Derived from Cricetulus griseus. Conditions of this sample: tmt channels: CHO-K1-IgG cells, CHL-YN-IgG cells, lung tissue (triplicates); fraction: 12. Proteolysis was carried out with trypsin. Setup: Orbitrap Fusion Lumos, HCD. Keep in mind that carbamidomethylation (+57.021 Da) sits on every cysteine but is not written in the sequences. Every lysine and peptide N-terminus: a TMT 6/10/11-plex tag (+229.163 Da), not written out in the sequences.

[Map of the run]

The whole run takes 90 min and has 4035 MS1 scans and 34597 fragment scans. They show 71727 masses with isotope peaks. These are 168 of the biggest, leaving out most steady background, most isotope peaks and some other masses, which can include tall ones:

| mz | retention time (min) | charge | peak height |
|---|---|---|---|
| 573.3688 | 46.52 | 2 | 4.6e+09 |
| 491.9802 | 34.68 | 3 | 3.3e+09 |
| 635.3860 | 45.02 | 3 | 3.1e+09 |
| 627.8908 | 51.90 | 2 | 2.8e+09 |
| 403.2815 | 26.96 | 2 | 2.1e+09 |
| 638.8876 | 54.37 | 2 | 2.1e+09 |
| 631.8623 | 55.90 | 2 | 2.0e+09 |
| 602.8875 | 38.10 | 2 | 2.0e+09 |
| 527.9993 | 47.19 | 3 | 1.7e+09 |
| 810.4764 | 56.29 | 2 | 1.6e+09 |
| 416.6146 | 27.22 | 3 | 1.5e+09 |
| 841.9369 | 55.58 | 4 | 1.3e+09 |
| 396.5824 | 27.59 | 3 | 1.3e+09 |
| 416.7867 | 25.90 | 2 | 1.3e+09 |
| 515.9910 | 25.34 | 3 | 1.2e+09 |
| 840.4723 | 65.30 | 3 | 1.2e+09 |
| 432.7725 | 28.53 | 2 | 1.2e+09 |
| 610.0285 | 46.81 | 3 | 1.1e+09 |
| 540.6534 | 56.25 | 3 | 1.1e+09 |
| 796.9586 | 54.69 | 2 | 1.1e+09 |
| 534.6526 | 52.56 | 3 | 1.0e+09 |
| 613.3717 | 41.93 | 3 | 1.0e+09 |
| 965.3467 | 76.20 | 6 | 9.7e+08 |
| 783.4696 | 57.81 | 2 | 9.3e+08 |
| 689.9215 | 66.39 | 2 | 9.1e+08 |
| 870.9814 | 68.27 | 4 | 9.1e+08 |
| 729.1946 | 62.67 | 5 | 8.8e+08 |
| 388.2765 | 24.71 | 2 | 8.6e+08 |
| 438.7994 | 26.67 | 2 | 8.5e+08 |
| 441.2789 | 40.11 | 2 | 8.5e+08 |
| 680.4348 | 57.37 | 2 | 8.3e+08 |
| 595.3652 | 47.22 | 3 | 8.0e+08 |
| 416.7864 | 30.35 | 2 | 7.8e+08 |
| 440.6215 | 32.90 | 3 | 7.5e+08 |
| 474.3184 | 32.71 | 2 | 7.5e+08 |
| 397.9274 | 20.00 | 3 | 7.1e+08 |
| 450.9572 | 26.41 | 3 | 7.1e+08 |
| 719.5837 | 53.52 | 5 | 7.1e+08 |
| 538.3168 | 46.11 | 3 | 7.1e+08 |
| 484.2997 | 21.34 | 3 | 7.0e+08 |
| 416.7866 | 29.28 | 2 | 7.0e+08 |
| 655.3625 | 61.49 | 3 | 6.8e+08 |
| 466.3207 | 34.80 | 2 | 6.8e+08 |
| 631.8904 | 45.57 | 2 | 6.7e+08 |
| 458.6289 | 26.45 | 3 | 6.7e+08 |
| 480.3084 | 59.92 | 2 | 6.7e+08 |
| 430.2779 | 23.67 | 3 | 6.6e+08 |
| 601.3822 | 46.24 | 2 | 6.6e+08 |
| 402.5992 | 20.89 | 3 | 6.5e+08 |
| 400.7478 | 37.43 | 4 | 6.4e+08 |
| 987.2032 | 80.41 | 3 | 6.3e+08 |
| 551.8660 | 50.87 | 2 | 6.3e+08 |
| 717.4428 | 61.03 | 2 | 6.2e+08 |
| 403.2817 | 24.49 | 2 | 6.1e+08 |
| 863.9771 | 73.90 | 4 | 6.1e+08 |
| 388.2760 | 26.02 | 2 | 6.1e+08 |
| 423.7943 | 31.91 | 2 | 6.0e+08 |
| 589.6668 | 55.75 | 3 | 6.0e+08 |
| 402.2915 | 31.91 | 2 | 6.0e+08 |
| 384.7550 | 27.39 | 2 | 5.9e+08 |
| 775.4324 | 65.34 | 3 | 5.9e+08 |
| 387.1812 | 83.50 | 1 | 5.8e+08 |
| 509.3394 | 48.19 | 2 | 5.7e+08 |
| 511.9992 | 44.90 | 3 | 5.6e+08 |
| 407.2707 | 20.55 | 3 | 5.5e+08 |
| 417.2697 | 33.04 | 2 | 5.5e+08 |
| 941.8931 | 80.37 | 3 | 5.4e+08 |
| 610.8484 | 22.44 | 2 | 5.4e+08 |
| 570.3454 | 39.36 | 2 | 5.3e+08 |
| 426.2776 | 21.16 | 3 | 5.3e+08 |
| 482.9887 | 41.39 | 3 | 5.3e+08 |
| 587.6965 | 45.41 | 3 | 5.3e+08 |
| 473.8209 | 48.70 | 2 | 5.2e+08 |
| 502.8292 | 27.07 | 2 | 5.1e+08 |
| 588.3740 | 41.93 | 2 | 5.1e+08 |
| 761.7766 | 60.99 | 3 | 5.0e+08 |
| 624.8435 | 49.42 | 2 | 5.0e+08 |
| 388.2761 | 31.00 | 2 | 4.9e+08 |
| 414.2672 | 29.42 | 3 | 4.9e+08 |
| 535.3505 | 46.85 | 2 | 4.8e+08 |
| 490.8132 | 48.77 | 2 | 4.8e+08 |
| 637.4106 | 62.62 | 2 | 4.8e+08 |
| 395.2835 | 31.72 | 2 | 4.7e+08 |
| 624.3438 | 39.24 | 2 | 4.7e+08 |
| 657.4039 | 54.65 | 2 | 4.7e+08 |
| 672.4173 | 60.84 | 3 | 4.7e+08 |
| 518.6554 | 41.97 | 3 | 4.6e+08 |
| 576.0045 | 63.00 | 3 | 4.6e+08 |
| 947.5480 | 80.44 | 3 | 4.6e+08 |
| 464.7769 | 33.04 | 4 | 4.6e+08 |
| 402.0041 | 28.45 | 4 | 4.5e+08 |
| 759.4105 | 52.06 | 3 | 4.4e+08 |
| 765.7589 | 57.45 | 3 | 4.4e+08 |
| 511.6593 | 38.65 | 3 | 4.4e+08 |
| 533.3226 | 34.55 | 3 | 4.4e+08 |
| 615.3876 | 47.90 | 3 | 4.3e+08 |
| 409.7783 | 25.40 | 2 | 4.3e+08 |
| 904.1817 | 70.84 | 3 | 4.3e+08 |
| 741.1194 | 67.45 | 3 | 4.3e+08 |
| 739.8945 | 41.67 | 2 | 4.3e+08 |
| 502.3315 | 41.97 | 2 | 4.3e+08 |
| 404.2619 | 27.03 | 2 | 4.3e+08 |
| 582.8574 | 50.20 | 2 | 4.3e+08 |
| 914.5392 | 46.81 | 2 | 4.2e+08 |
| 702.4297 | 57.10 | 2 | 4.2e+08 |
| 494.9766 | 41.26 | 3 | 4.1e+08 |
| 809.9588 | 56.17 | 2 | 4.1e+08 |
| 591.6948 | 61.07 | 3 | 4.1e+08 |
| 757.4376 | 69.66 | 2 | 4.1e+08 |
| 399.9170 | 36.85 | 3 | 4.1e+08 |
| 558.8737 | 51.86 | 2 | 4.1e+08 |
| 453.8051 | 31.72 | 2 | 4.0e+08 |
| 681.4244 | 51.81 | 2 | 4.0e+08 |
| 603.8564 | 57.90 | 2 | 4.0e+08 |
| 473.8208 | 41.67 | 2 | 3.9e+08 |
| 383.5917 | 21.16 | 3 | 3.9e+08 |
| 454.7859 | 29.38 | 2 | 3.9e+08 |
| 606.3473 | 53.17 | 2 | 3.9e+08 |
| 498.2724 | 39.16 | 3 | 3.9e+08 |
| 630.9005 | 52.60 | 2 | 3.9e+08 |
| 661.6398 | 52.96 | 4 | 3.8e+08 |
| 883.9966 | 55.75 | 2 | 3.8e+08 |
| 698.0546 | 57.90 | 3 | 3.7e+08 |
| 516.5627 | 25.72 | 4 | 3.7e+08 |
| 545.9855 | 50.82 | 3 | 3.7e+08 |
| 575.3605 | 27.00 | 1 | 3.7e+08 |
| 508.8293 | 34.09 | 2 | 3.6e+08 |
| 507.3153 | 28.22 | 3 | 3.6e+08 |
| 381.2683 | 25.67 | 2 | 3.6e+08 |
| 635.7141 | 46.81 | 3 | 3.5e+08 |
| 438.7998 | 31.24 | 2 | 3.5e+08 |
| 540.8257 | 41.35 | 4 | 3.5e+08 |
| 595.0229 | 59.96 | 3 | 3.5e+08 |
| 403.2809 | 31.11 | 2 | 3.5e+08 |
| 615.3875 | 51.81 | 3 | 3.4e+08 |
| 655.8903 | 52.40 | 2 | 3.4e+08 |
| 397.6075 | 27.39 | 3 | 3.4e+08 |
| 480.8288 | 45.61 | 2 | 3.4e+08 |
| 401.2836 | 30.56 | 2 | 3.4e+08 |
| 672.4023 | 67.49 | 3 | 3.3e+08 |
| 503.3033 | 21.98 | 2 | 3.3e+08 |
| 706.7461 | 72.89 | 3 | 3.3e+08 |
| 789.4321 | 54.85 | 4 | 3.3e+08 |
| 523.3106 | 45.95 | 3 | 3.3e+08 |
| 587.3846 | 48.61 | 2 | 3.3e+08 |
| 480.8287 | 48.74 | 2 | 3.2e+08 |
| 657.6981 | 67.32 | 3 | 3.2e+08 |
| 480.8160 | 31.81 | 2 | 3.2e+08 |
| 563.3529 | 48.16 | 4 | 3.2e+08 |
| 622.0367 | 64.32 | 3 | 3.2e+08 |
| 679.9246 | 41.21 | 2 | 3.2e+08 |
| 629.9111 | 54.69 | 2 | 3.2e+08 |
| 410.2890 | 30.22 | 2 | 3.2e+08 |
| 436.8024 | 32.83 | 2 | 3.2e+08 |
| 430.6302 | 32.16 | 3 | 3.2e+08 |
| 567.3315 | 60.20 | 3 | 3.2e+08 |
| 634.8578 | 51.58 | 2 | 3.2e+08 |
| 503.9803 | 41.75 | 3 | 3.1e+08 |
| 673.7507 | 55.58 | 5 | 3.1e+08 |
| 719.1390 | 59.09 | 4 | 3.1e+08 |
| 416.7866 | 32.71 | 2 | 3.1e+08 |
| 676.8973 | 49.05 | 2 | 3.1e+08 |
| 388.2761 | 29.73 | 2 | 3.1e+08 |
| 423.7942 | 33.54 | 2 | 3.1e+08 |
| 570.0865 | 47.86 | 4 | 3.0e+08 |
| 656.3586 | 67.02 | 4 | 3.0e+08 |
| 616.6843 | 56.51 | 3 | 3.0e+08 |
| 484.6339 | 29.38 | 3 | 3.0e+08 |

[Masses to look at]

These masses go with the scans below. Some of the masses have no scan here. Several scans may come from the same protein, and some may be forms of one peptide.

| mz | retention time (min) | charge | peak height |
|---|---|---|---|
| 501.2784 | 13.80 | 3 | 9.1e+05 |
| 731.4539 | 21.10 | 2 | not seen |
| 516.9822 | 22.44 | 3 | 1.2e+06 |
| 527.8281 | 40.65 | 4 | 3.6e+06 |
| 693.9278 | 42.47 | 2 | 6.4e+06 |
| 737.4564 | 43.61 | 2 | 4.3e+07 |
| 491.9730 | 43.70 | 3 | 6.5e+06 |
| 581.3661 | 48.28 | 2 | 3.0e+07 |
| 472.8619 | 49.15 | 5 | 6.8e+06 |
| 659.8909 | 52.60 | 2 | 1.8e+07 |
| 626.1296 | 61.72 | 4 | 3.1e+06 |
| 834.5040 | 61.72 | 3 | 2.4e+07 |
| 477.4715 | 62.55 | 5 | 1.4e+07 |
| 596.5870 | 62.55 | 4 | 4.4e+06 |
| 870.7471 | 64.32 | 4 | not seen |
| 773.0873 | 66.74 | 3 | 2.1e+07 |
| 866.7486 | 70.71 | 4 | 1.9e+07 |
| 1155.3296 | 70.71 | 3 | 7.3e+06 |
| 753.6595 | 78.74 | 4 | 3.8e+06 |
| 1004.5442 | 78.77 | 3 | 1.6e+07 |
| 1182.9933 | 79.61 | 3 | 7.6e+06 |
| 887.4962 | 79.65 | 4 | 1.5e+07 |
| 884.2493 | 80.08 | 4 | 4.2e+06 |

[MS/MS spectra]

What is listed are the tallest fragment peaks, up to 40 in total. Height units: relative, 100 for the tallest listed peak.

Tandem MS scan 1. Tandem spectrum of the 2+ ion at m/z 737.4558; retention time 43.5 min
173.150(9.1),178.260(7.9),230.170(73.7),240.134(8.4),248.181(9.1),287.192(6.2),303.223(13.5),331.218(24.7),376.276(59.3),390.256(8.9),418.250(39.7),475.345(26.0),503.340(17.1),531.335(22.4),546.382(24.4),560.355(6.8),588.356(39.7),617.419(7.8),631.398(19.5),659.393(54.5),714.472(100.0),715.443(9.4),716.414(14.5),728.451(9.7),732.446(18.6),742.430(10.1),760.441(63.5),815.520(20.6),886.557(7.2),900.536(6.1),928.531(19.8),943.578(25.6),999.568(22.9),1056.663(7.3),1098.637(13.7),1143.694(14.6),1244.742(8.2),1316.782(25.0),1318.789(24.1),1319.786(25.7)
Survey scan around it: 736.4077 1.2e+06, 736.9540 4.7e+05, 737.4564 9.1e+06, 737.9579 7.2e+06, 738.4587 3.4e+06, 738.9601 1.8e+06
Annotation: 376.276 [y1]; 475.345 [y2]; 546.382 [y3]; 617.419 [y4]; 714.472 [y5]; 815.520 [y6]; 886.557 [y7]; 943.578 [y8]; 1056.663 [y9]; 1143.694 [y10]; 331.218 [b1]; 418.250 [b2]; 531.335 [b3]; 588.356 [b4]; 659.393 [b5]; 760.441 [b6]; 928.531 [b8]; 999.568 [b9]; 1098.637 [b10]; 742.430 [b6-H2O]; 303.223 [a1]; 390.256 [a2]; 503.340 [a3]; 631.398 [a5]; 732.446 [a6]; 900.536 [a8]; 728.451 [prec-H2O++]; 240.134 [internal-PAA]; 230.170 [tag ion]
Call: TSLGATPAAVK
Conf.: very high
Lower-ranked matches: none in contention

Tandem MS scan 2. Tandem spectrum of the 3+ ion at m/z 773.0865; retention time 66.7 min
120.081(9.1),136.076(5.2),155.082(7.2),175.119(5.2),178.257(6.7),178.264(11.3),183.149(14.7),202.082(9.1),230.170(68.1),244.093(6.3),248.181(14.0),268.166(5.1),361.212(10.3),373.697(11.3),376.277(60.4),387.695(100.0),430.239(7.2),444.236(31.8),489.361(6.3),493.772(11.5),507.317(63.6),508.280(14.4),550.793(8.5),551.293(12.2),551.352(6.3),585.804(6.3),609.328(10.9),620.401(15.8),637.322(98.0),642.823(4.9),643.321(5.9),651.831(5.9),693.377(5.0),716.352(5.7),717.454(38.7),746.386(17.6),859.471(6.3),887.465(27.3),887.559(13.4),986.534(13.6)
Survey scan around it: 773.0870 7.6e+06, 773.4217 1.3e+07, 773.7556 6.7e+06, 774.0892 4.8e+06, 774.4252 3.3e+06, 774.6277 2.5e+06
Annotation: 376.277 [y1]; 507.317 [y2]; 620.401 [y3]; 717.454 [y4]; 887.559 [y6]; 361.212 [b1]; 508.280 [b2]; 637.322 [b3]; 387.695 [b4++]; 887.465 [b5]; 444.236 [b5++]; 986.534 [b6]; 493.772 [b6++]; 550.793 [b7++]; 642.823 [b9-NH3++]; 609.328 [a3]; 859.471 [a5]; 155.082 [internal-GP]; 202.082 [internal-NS]; 244.093 [internal-NE]; 268.166 [internal-LGP]; 120.081 [imm F]; 230.170 [tag ion]; 643.321 [b9-NH3++ isotope]
Call: MFEHLVNSNELGPIMK
Conf.: very high
Lower-ranked matches: none in contention

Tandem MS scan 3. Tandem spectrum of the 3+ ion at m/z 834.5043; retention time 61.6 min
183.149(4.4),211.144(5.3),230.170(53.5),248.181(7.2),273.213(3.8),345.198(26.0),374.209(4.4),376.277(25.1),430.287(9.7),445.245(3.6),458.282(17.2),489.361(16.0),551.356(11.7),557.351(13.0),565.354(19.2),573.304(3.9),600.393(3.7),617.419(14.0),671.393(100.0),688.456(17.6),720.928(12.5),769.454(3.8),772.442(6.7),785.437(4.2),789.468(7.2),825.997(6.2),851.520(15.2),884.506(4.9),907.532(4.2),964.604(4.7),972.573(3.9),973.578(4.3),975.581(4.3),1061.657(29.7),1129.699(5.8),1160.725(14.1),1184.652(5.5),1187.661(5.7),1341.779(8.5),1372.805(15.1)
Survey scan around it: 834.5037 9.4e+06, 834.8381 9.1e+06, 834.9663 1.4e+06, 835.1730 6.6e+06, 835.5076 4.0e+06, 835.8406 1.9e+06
Annotation: 376.277 [y1]; 489.361 [y2]; 617.419 [y3]; 688.456 [y4]; 851.520 [y5]; 964.604 [y6]; 1061.657 [y7]; 1160.725 [y8]; 1372.805 [y10]; 345.198 [b1]; 458.282 [b2]; 557.351 [b3]; 671.393 [b4]; 772.442 [b5]; 1129.699 [b6]; 565.354 [b6++]; 1341.779 [b8]; 720.928 [b9++]; 769.454 [b10++]; 825.997 [b11++]; 907.532 [b12++]; 600.393 [y3-NH3]; 430.287 [a2]; 183.149 [internal-PL-CO]; 211.144 [internal-PL]; 374.209 [internal-PLY]; 445.245 [internal-PLYA]; 573.304 [internal-PLYAQ]; 230.170 [tag ion]
Call: DIVNTKPDVPLYAQLK
Conf.: very high
Lower-ranked matches: none in contention

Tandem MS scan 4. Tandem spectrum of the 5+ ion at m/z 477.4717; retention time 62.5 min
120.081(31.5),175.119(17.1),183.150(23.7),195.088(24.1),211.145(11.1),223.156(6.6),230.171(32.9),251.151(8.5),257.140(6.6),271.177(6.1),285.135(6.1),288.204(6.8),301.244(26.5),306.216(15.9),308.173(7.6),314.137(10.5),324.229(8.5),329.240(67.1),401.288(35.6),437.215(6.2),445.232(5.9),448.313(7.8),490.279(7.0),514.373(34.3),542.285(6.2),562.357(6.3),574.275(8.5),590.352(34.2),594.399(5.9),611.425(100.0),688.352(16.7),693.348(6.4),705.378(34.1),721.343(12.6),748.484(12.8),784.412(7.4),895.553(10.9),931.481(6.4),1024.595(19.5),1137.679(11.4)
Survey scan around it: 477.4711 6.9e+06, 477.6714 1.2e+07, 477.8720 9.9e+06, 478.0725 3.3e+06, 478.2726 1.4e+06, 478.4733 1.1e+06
Annotation: 175.119 [y1]; 288.204 [y2]; 401.288 [y3]; 514.373 [y4]; 611.425 [y5]; 306.216 [y5++]; 748.484 [y6]; 895.553 [y7]; 1024.595 [y8]; 1137.679 [y9]; 490.279 [y12+++]; 329.240 [b1]; 590.352 [b3]; 705.378 [b4]; 271.177 [y2-NH3]; 594.399 [y5-NH3]; 688.352 [b4-NH3]; 301.244 [a1]; 448.313 [a2]; 562.357 [a3]; 183.150 [internal-PI-CO]; 195.088 [internal-HG]; 211.145 [internal-PI]; 223.156 [internal-IH-CO]; 251.151 [internal-IH]; 257.140 [internal-FH-CO]; 285.135 [internal-FH]; 308.173 [internal-IHG]; 324.229 [internal-PLL]; 437.215 [internal-GHIE]; 445.232 [internal-IHGH]; 542.285 [internal-PIHGH]; 120.081 [imm F]; 230.171 [tag ion]
Call: VFNDPIHGHIEFHPLLIR
Conf.: very high
Lower-ranked matches: none in contention

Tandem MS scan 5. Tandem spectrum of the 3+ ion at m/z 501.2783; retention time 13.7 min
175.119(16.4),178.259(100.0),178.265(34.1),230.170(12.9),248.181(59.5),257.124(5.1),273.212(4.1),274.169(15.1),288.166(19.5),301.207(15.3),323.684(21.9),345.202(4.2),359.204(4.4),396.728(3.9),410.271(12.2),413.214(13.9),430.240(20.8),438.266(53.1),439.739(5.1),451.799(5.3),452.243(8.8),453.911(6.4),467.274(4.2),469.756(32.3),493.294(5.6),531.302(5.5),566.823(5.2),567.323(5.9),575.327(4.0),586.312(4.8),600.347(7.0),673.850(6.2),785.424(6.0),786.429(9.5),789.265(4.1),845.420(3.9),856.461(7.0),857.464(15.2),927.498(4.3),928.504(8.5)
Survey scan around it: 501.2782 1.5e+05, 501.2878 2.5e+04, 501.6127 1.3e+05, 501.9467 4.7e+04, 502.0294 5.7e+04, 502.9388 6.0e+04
Annotation: 175.119 [y1]; 430.240 [y4]; 600.347 [y6]; 785.424 [y8]; 856.461 [y9]; 927.498 [y10]; 301.207 [b1]; 438.266 [b2]; 575.327 [b3]; 288.166 [b3++]; 323.684 [b4++]; 359.204 [b5++]; 413.214 [y4-NH3]; 273.212 [a1]; 410.271 [a2]; 257.124 [internal-AGQ]; 230.170 [tag ion]
Call: AHHAAGQAVPSAR
Conf.: very high
Lower-ranked matches: none in contention

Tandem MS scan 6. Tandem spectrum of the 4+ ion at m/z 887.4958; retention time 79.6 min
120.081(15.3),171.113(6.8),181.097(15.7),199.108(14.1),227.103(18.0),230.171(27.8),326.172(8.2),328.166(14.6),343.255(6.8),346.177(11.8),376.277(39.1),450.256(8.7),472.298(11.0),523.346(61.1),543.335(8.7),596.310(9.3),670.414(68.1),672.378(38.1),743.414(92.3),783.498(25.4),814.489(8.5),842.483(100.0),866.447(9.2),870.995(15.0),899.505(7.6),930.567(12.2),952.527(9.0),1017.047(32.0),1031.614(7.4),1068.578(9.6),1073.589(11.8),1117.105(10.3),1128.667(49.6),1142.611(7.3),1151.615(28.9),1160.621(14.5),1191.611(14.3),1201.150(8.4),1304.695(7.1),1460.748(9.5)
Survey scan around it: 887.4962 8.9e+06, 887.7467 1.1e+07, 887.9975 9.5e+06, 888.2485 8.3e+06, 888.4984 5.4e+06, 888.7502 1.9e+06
Annotation: 376.277 [y1]; 523.346 [y2]; 670.414 [y3]; 783.498 [y4]; 930.567 [y5]; 1031.614 [y6]; 1128.667 [y7]; 343.255 [b1]; 472.298 [b2]; 543.335 [b3]; 672.378 [b4]; 743.414 [b5]; 842.483 [b6]; 1068.578 [b8]; 870.995 [b12++]; 952.527 [b13++]; 1017.047 [b14++]; 1073.589 [b15++]; 1117.105 [b16++]; 1160.621 [b17++]; 1151.615 [b17-H2O++]; 1201.150 [b18-H2O++]; 814.489 [a6]; 171.113 [internal-AV]; 181.097 [internal-PT-H2O]; 199.108 [internal-PT]; 227.103 [internal-PE]; 326.172 [internal-VPE]; 328.166 [internal-PTF-H2O]; 346.177 [internal-PTF]; 899.505 [internal-PEVSEK]; 120.081 [imm F]; 230.171 [tag ion]
Call: LEAEAVPEVSEKYEISSVPTFLFFK
Conf.: very high
Lower-ranked matches: none in contention

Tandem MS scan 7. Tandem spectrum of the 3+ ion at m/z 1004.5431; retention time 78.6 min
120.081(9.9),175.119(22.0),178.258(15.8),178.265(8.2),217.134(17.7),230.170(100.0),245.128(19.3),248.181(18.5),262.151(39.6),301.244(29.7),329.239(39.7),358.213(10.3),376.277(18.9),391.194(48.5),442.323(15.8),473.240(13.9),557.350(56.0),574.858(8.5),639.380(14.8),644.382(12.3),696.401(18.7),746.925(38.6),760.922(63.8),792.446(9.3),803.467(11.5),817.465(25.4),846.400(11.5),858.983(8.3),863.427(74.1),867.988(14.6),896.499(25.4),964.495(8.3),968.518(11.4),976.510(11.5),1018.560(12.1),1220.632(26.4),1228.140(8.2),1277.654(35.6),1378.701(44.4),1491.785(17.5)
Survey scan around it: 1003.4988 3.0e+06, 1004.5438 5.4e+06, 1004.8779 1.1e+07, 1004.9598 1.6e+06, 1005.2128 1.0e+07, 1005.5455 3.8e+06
Annotation: 175.119 [y1]; 262.151 [y2]; 391.194 [y3]; 863.427 [y7]; 976.510 [y8]; 1220.632 [y10]; 1277.654 [y11]; 1378.701 [y12]; 1491.785 [y13]; 1228.140 [y19++]; 329.239 [b1]; 442.323 [b2]; 557.350 [b3]; 644.382 [b4]; 574.858 [b6++]; 639.380 [b7++]; 696.401 [b8++]; 760.922 [b9++]; 817.465 [b10++]; 867.988 [b11++]; 896.499 [b12++]; 1018.560 [b14++]; 846.400 [y7-NH3]; 858.983 [b11-H2O++]; 301.244 [a1]; 217.134 [internal-PF-CO]; 245.128 [internal-PF]; 358.213 [internal-PFL]; 473.240 [internal-PFLD]; 120.081 [imm F]; 230.170 [tag ion]
Call: VLDSFKENEITGPFLPFLDESR
Conf.: very high
Lower-ranked matches: none in contention

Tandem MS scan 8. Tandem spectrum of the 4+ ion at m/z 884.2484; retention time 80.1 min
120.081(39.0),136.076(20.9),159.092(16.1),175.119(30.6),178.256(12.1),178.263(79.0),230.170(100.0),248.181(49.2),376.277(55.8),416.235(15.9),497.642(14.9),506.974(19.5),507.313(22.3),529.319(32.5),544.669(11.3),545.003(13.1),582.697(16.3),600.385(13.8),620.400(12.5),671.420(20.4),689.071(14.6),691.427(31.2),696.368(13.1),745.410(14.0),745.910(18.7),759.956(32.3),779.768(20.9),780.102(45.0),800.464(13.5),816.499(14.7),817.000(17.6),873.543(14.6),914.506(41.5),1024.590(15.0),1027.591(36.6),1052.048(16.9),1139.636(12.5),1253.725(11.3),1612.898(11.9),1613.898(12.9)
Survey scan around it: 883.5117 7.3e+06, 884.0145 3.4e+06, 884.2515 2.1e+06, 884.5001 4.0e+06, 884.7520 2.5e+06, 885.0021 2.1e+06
Annotation: 175.119 [y1]; 600.385 [y5]; 671.420 [y6]; 800.464 [y7]; 914.506 [y8]; 1027.591 [y9]; 416.235 [b2]; 529.319 [b3]; 1024.590 [b8]; 691.427 [b9++]; 759.956 [b10++]; 506.974 [b10+++]; 816.499 [b11++]; 544.669 [b11+++]; 779.768 [b18+++]; 120.081 [imm F]; 230.170 [tag ion]; 507.313 [b10+++ isotope]; 545.003 [b11+++ isotope]; 780.102 [b18+++ isotope]; 817.000 [b11++ isotope]
Call: EGLPVALDKHILGFDTGDAVLNEAAQILR
Conf.: high
Lower-ranked matches: none in contention

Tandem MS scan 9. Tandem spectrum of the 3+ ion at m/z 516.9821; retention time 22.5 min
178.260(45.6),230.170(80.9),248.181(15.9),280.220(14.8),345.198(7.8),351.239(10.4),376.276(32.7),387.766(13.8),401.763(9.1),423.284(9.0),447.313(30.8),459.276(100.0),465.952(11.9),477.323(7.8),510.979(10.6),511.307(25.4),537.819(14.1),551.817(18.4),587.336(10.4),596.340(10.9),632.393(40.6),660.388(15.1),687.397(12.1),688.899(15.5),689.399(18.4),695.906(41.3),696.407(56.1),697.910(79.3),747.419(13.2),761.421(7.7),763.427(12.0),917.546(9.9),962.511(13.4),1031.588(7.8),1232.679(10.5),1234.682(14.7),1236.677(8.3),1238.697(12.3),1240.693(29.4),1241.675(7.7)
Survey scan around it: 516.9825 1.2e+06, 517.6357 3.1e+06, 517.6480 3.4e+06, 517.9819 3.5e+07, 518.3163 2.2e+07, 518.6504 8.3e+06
Annotation: 376.276 [y1]; 447.313 [y2]; 632.393 [y4]; 747.419 [y5]; 962.511 [y7]; 351.239 [b2++]; 401.763 [b3++]; 917.546 [b4]; 459.276 [b4++]; 1031.588 [b5]; 551.817 [b6++]; 587.336 [b7++]; 510.979 [prec-H2O+++]; 511.307 [prec-NH3+++]; 230.170 [tag ion]
Call: KNTDNAAK
Conf.: very high
Lower-ranked matches: none in contention

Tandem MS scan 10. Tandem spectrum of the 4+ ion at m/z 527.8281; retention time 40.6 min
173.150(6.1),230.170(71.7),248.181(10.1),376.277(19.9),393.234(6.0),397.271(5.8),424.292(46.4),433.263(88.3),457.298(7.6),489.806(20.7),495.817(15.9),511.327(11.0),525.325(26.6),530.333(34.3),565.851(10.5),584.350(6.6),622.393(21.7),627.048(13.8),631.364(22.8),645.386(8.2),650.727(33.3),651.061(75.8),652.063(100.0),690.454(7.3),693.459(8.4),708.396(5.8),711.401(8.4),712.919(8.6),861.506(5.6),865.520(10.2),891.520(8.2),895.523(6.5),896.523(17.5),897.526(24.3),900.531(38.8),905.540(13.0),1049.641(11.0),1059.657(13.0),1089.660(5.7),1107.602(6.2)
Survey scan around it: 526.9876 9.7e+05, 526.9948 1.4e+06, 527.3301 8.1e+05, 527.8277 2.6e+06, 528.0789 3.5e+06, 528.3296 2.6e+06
Annotation: 376.277 [y1]; 424.292 [y3++]; 1059.657 [y5]; 530.333 [y5++]; 565.851 [y6++]; 622.393 [y7++]; 393.234 [b1]; 865.520 [b3]; 433.263 [b3++]; 489.806 [b4++]; 1049.641 [b5]; 525.325 [b5++]; 631.364 [b7++]; 230.170 [tag ion]
Call: YKDLAPDNKK
Conf.: very high
Lower-ranked matches: none in contention

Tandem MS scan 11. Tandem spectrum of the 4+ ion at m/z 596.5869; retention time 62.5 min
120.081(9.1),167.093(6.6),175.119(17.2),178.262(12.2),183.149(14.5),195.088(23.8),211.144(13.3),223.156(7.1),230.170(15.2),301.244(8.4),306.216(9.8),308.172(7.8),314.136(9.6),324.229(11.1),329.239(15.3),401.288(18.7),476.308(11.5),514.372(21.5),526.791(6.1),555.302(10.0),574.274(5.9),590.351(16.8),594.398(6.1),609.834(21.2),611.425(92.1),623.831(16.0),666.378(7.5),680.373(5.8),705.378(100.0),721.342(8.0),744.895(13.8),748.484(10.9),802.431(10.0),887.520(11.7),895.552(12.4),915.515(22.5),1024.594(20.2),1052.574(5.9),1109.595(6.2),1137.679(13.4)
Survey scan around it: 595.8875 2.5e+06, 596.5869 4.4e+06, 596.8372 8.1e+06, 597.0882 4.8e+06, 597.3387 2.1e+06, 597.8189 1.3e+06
The same neutral mass as scan 4, at another charge and at about the same time. The peaks in common include scan 4's y3, y4, y5, y5++, y6, y7, y8 and y9.
Annotation: 175.119 [y1]; 401.288 [y3]; 514.372 [y4]; 611.425 [y5]; 306.216 [y5++]; 748.484 [y6]; 895.552 [y7]; 1024.594 [y8]; 1137.679 [y9]; 666.378 [y11++]; 329.239 [b1]; 476.308 [b2]; 590.351 [b3]; 705.378 [b4]; 802.431 [b5]; 915.515 [b6]; 1052.574 [b7]; 526.791 [b7++]; 1109.595 [b8]; 555.302 [b8++]; 623.831 [b9++]; 680.373 [b10++]; 744.895 [b11++]; 594.398 [y5-NH3]; 301.244 [a1]; 887.520 [a6]; 167.093 [internal-HG-CO]; 183.149 [internal-PI-CO]; 195.088 [internal-HG]; 211.144 [internal-PI]; 308.172 [internal-IHG]; 324.229 [internal-PLL]; 120.081 [imm F]; 230.170 [tag ion]
Call: VFNDPIHGHIEFHPLLIR
Conf.: very high
Lower-ranked matches: none in contention

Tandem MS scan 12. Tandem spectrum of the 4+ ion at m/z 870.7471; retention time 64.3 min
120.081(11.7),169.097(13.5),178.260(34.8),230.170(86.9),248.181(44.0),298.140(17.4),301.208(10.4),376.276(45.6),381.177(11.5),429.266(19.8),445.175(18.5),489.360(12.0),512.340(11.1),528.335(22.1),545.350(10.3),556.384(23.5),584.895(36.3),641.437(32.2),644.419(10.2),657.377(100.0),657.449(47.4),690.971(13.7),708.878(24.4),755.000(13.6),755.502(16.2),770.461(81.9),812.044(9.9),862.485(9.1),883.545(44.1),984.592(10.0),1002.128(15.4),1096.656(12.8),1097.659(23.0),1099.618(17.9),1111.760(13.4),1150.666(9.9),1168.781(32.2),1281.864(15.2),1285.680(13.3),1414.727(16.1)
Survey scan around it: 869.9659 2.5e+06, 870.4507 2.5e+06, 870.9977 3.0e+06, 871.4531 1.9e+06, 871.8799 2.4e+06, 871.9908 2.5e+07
Annotation: 376.276 [y1]; 489.360 [y2]; 657.449 [y4]; 1111.760 [y6]; 556.384 [y6++]; 1168.781 [y7]; 584.895 [y7++]; 1281.864 [y8]; 641.437 [y8++]; 690.971 [y9++]; 755.000 [y10++]; 301.208 [b1]; 429.266 [b2]; 528.335 [b3]; 657.377 [b4]; 770.461 [b5]; 883.545 [b6]; 984.592 [b7]; 1099.618 [b8]; 1285.680 [b10]; 1414.727 [b11]; 169.097 [internal-PA]; 298.140 [internal-EPA]; 445.175 [internal-PAEM(ox)]; 512.340 [internal-GPK]; 230.170 [tag ion]; 755.502 [y10++ isotope]
Call: AQVEIITDGEEPAEM(ox)IQVLGPKPALK
Conf.: very high
Lower-ranked matches: none in contention

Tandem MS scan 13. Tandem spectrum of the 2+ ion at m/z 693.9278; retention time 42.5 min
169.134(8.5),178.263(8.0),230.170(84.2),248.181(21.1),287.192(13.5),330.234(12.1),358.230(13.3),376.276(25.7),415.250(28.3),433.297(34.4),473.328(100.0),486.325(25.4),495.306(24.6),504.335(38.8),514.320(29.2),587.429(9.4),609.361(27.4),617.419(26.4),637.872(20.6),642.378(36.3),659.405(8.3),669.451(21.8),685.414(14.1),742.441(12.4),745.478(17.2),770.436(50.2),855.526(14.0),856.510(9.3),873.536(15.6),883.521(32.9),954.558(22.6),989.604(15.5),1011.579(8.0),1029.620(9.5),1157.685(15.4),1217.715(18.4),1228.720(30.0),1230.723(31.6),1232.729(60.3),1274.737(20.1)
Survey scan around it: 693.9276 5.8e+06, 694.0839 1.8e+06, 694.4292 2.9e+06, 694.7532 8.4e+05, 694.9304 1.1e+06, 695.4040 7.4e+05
Annotation: 376.276 [y1]; 433.297 [y2]; 504.335 [y3]; 617.419 [y4]; 745.478 [y5]; 873.536 [y6]; 1029.620 [y8]; 287.192 [b1]; 358.230 [b2]; 415.250 [b3]; 514.320 [b4]; 642.378 [b5]; 770.436 [b6]; 883.521 [b7]; 954.558 [b8]; 1011.579 [b9]; 486.325 [y3-H2O]; 856.510 [y6-NH3]; 330.234 [a2]; 742.441 [a6]; 855.526 [a7]; 685.414 [prec-NH3++]; 230.170 [tag ion]
Call: GAGVQQLAGK
Conf.: very high
Lower-ranked matches: none in contention

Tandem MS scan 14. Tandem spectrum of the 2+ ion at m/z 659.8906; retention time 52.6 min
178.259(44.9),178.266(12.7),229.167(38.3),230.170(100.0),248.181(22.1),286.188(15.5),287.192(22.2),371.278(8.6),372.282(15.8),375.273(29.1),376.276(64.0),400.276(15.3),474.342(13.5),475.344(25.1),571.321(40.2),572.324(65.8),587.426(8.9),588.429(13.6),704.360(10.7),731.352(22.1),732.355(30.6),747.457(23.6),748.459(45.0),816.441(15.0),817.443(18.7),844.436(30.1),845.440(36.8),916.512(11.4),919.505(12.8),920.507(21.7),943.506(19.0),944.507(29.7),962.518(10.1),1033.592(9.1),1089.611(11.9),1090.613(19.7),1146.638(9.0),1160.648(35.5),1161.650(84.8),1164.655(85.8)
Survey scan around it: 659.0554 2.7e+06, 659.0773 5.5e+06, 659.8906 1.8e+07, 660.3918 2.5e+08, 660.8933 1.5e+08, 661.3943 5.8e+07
Annotation: 376.276 [y1]; 475.344 [y2]; 919.505 [y7]; 287.192 [b1]; 400.276 [b2]; 844.436 [b7]; 943.506 [b8]; 372.282 [a2]; 816.441 [a7]; 230.170 [tag ion]
Call: GLGSGQDVK
Conf.: low
Lower-ranked matches: none in contention
Likely co-fragmented peptide: GLGDCLVK (2+), giving 572.324 [b4]; 588.429 [y3]; 732.355 [b5]; 748.459 [y4]; 845.440 [b6]; 920.507 [y6]; 944.507 [b7]; 1033.592 [y7]

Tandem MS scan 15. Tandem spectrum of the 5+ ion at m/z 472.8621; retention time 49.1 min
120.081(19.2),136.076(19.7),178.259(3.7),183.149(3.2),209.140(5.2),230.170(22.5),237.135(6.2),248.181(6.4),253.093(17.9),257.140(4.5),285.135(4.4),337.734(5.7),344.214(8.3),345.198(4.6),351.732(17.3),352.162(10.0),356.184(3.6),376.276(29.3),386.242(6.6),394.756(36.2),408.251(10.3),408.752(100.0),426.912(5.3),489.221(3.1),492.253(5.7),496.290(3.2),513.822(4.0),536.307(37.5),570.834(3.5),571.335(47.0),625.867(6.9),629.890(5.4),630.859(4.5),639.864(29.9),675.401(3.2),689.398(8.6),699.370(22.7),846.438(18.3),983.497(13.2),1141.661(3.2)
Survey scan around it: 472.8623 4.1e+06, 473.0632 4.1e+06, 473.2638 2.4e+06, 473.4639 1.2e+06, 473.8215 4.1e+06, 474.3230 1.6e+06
Annotation: 376.276 [y1]; 536.307 [y2]; 699.370 [y3]; 846.438 [y4]; 983.497 [y5]; 492.253 [y5++]; 345.198 [b1]; 351.732 [b2++]; 408.752 [b3++]; 513.822 [b5++]; 1141.661 [b6]; 571.335 [b6++]; 639.864 [b7++]; 426.912 [b7+++]; 689.398 [b8++]; 630.859 [b7-H2O++]; 209.140 [internal-HV-CO]; 237.135 [internal-HV]; 253.093 [internal-DH]; 257.140 [internal-HF-CO]; 285.135 [internal-HF]; 352.162 [internal-DHV]; 489.221 [internal-DHVH]; 120.081 [imm F]; 136.076 [imm Y]; 230.170 [tag ion]
Call: DKNPIDHVHFYCK
Conf.: very high
Lower-ranked matches: none in contention

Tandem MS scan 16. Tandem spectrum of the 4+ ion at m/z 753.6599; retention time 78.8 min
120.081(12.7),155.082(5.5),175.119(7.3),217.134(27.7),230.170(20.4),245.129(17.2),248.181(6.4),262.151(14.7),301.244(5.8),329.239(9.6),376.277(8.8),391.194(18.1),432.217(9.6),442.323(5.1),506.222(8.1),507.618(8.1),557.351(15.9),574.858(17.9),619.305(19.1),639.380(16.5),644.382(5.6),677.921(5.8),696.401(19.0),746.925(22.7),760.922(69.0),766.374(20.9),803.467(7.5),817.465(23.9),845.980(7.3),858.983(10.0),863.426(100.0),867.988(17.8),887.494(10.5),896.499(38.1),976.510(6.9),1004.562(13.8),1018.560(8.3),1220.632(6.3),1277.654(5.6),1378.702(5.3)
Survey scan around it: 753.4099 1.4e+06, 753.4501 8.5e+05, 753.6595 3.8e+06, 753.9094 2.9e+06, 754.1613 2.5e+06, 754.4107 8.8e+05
The same neutral mass as scan 7, at another charge and at about the same time. Recurring here: that scan's y1, y2, y3, y7, y8, y10, y11 and y12.
Annotation: 175.119 [y1]; 262.151 [y2]; 391.194 [y3]; 506.222 [y4]; 619.305 [y5]; 766.374 [y6]; 863.426 [y7]; 432.217 [y7++]; 976.510 [y8]; 1220.632 [y10]; 1277.654 [y11]; 1378.702 [y12]; 329.239 [b1]; 442.323 [b2]; 557.351 [b3]; 644.382 [b4]; 574.858 [b6++]; 639.380 [b7++]; 696.401 [b8++]; 760.922 [b9++]; 817.465 [b10++]; 867.988 [b11++]; 896.499 [b12++]; 1018.560 [b14++]; 858.983 [b11-H2O++]; 887.494 [b12-H2O++]; 301.244 [a1]; 155.082 [internal-GP]; 217.134 [internal-PF-CO]; 245.129 [internal-PF]; 120.081 [imm F]; 230.170 [tag ion]
Call: VLDSFKENEITGPFLPFLDESR
Conf.: very high
Lower-ranked matches: none in contention

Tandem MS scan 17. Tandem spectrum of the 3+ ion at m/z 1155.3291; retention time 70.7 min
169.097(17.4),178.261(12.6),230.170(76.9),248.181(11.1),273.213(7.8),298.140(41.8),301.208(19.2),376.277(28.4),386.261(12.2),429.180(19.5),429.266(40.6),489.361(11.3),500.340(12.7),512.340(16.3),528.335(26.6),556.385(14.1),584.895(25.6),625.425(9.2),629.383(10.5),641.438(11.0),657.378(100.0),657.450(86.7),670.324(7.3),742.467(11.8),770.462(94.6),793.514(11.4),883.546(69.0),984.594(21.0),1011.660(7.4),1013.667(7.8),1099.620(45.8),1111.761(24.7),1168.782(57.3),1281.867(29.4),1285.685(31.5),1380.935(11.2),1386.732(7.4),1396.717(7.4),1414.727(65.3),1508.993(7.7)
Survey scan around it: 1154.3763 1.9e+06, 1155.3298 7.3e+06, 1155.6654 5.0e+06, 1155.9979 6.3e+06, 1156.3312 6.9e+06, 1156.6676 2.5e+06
Compared with scan 12, this peptide measures about 15.99 Da lighter. Shared peaks include that scan's y2, y4, y6, y6++, y7, y7++, y8 and y8++.
Annotation: 376.277 [y1]; 489.361 [y2]; 657.450 [y4]; 1111.761 [y6]; 556.385 [y6++]; 1168.782 [y7]; 584.895 [y7++]; 1281.867 [y8]; 641.438 [y8++]; 1380.935 [y9]; 1508.993 [y10]; 301.208 [b1]; 429.266 [b2]; 528.335 [b3]; 657.378 [b4]; 770.462 [b5]; 883.546 [b6]; 984.594 [b7]; 1099.620 [b8]; 1285.685 [b10]; 1414.727 [b11]; 1396.717 [b11-H2O]; 273.213 [a1]; 500.340 [a3]; 629.383 [a4]; 742.467 [a5]; 1386.732 [a11]; 169.097 [internal-PA]; 298.140 [internal-EPA]; 429.180 [internal-PAEM]; 512.340 [internal-GPK]; 625.425 [internal-LGPK]; 670.324 [internal-PAEMIQ]; 230.170 [tag ion]
Call: AQVEIITDGEEPAEMIQVLGPKPALK
Conf.: very high
Lower-ranked matches: none in contention

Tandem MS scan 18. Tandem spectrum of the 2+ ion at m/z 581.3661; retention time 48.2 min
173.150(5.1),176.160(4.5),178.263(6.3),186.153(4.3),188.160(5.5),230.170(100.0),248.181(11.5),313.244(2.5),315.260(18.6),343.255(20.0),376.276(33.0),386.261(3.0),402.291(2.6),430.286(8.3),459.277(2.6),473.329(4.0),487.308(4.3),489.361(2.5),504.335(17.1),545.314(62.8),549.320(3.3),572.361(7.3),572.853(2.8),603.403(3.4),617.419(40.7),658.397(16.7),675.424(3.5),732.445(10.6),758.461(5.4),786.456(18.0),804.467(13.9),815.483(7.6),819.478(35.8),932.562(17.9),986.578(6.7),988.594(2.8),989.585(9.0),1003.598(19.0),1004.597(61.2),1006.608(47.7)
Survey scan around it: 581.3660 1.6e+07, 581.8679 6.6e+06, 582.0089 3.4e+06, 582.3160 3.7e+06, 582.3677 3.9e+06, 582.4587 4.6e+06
Annotation: -
Call: not identified

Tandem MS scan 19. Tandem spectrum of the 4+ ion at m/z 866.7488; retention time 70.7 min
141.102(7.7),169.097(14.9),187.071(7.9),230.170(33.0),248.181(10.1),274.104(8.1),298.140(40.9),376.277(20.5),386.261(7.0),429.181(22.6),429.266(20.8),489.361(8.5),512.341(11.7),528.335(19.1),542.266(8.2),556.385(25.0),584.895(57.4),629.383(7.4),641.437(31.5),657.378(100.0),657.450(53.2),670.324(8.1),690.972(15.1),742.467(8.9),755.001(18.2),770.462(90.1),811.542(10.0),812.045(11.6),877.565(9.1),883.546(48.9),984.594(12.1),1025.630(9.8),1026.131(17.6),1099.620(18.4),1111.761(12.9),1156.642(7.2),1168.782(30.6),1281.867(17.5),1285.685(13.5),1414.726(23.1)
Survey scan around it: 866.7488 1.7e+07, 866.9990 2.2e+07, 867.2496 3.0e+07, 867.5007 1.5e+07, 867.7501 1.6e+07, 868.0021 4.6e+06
Same neutral mass as scan 17, in a different charge state and at about the same time. The peaks in common include that scan's y2, y4, y6, y6++, y7, y7++, y8 and y8++.
Annotation: 376.277 [y1]; 489.361 [y2]; 657.450 [y4]; 1111.761 [y6]; 556.385 [y6++]; 1168.782 [y7]; 584.895 [y7++]; 1281.867 [y8]; 641.437 [y8++]; 690.972 [y9++]; 755.001 [y10++]; 811.542 [y11++]; 1025.630 [y15++]; 429.266 [b2]; 528.335 [b3]; 657.378 [b4]; 770.462 [b5]; 883.546 [b6]; 984.594 [b7]; 1099.620 [b8]; 1156.642 [b9]; 1285.685 [b10]; 1414.726 [b11]; 629.383 [a4]; 742.467 [a5]; 141.102 [internal-PA-CO]; 169.097 [internal-PA]; 187.071 [internal-GE]; 274.104 [internal-TDG]; 298.140 [internal-EPA]; 429.181 [internal-PAEM]; 512.341 [internal-GPK]; 542.266 [internal-PAEMI]; 670.324 [internal-PAEMIQ]; 230.170 [tag ion]; 812.045 [y11++ isotope]; 1026.131 [y15++ isotope]
Call: AQVEIITDGEEPAEMIQVLGPKPALK
Conf.: very high
Lower-ranked matches: none in contention

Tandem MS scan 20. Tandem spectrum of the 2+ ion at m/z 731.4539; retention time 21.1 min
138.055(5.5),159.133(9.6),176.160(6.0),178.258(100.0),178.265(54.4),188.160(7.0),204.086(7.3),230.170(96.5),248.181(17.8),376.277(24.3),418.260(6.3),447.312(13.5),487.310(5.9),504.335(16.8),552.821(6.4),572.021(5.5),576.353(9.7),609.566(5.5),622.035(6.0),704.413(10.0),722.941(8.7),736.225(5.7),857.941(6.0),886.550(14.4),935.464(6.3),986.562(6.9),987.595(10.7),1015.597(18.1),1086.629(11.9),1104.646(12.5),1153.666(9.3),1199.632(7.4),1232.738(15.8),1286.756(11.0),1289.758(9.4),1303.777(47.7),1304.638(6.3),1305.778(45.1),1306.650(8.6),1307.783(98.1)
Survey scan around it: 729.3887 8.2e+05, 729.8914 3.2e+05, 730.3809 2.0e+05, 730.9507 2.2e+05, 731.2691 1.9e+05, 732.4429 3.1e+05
Annotation: 376.277 [y1]; 447.312 [y2]; 576.353 [y3]; 704.413 [y4]; 886.550 [b4]; 1015.597 [b5]; 1086.629 [b6]; 987.595 [a5]; 722.941 [prec-NH3++]; 230.170 [tag ion]
Call: GNKQEAK
Conf.: high
Lower-ranked matches: none in contention

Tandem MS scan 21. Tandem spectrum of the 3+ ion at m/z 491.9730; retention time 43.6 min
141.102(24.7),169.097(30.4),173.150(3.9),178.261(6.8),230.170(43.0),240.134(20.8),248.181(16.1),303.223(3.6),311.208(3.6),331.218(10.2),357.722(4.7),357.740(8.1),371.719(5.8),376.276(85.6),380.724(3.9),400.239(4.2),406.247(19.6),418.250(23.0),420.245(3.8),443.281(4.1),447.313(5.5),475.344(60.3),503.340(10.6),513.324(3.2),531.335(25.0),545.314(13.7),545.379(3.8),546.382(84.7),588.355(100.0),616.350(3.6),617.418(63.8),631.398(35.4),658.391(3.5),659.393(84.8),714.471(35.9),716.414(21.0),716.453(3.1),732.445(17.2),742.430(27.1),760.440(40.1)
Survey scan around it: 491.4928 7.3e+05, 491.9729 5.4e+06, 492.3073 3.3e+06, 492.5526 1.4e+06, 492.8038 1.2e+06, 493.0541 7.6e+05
Same neutral mass as scan 1, in a different charge state and at about the same time. The peaks in common include that scan's b4, b5, b6, y1, y2, y3, y4 and y5.
Annotation: 376.276 [y1]; 475.344 [y2]; 546.382 [y3]; 617.418 [y4]; 714.471 [y5]; 357.740 [y5++]; 331.218 [b1]; 418.250 [b2]; 531.335 [b3]; 588.355 [b4]; 659.393 [b5]; 760.440 [b6]; 400.239 [b2-H2O]; 513.324 [b3-H2O]; 742.430 [b6-H2O]; 303.223 [a1]; 503.340 [a3]; 631.398 [a5]; 732.445 [a6]; 141.102 [internal-PA-CO]; 169.097 [internal-PA]; 240.134 [internal-PAA]; 230.170 [tag ion]
Call: TSLGATPAAVK
Conf.: very high
Lower-ranked matches: none in contention

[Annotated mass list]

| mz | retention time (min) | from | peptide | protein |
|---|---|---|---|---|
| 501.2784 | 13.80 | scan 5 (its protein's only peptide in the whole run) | AHHAAGQAVPSAR | Clasp2 (rests on one peptide) |
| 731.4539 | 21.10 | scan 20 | GNKQEAK | Glrx3 |
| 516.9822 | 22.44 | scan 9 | KNTDNAAK | Rtraf |
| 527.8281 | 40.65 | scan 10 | YKDLAPDNKK | Rtraf |
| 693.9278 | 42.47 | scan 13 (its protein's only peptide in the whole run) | GAGVQQLAGK | Rrp1 (rests on one peptide) |
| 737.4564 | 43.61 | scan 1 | TSLGATPAAVK | Capg |
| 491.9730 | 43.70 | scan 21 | TSLGATPAAVK | Capg |
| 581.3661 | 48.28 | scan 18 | unassigned | - |
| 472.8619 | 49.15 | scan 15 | DKNPIDHVHFYCK | Deoxynucleoside triphosphate triphosphohydrolase SAMHD1 (A0A8C2M3H4) |
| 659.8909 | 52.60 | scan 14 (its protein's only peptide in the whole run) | GLGSGQDVK (uncertain) | Thioredoxin reductase 2 (A0A061I844), if the peptide is right (rests on one peptide) |
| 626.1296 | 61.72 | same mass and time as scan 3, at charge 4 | DIVNTKPDVPLYAQLK | Deoxynucleoside triphosphate triphosphohydrolase SAMHD1 (A0A8C2M3H4) |
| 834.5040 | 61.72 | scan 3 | DIVNTKPDVPLYAQLK | Deoxynucleoside triphosphate triphosphohydrolase SAMHD1 (A0A8C2M3H4) |
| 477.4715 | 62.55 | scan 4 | VFNDPIHGHIEFHPLLIR | Deoxynucleoside triphosphate triphosphohydrolase SAMHD1 (A0A8C2M3H4) |
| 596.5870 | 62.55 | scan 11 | VFNDPIHGHIEFHPLLIR | Deoxynucleoside triphosphate triphosphohydrolase SAMHD1 (A0A8C2M3H4) |
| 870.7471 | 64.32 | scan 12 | AQVEIITDGEEPAEM(ox)IQVLGPKPALK | Capg |
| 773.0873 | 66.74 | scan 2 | MFEHLVNSNELGPIMK | Deoxynucleoside triphosphate triphosphohydrolase SAMHD1 (A0A8C2M3H4) |
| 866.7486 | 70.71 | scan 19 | AQVEIITDGEEPAEMIQVLGPKPALK | Capg |
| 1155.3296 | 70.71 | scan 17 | AQVEIITDGEEPAEMIQVLGPKPALK | Capg |
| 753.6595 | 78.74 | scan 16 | VLDSFKENEITGPFLPFLDESR | Deoxynucleoside triphosphate triphosphohydrolase SAMHD1 (A0A8C2M3H4) |
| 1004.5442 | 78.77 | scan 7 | VLDSFKENEITGPFLPFLDESR | Deoxynucleoside triphosphate triphosphohydrolase SAMHD1 (A0A8C2M3H4) |
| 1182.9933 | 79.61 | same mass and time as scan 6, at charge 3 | LEAEAVPEVSEKYEISSVPTFLFFK | Glrx3 |
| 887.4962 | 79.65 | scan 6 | LEAEAVPEVSEKYEISSVPTFLFFK | Glrx3 |
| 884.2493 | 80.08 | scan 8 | EGLPVALDKHILGFDTGDAVLNEAAQILR | Rtraf |

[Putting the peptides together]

- Scans 1, 12, 17, 19 and 21: 2 peptides of Macrophage-capping protein (Capg, A0A8C2LBR7). These scans cover residues 128-138 and 207-232 of its 349 residues.
- Scans 2, 3, 4, 7, 11, 15 and 16: 5 peptides of Deoxynucleoside triphosphate triphosphohydrolase SAMHD1 (A0A8C2M3H4). These scans cover residues 100-121, 153-170, 276-291, 520-535 and 552-564 of its 657 residues.
- Scans 6 and 20: 2 peptides of Glutaredoxin-3 (Glrx3, A0A8C2MFP7). These scans cover residues 70-94 and 256-262 of its 337 residues.
- Scans 8, 9 and 10: 3 peptides of RNA transcription, translation and transport factor protein (Rtraf, A0A061IJD8). These scans cover residues 99-115 and 177-205 of its 244 residues.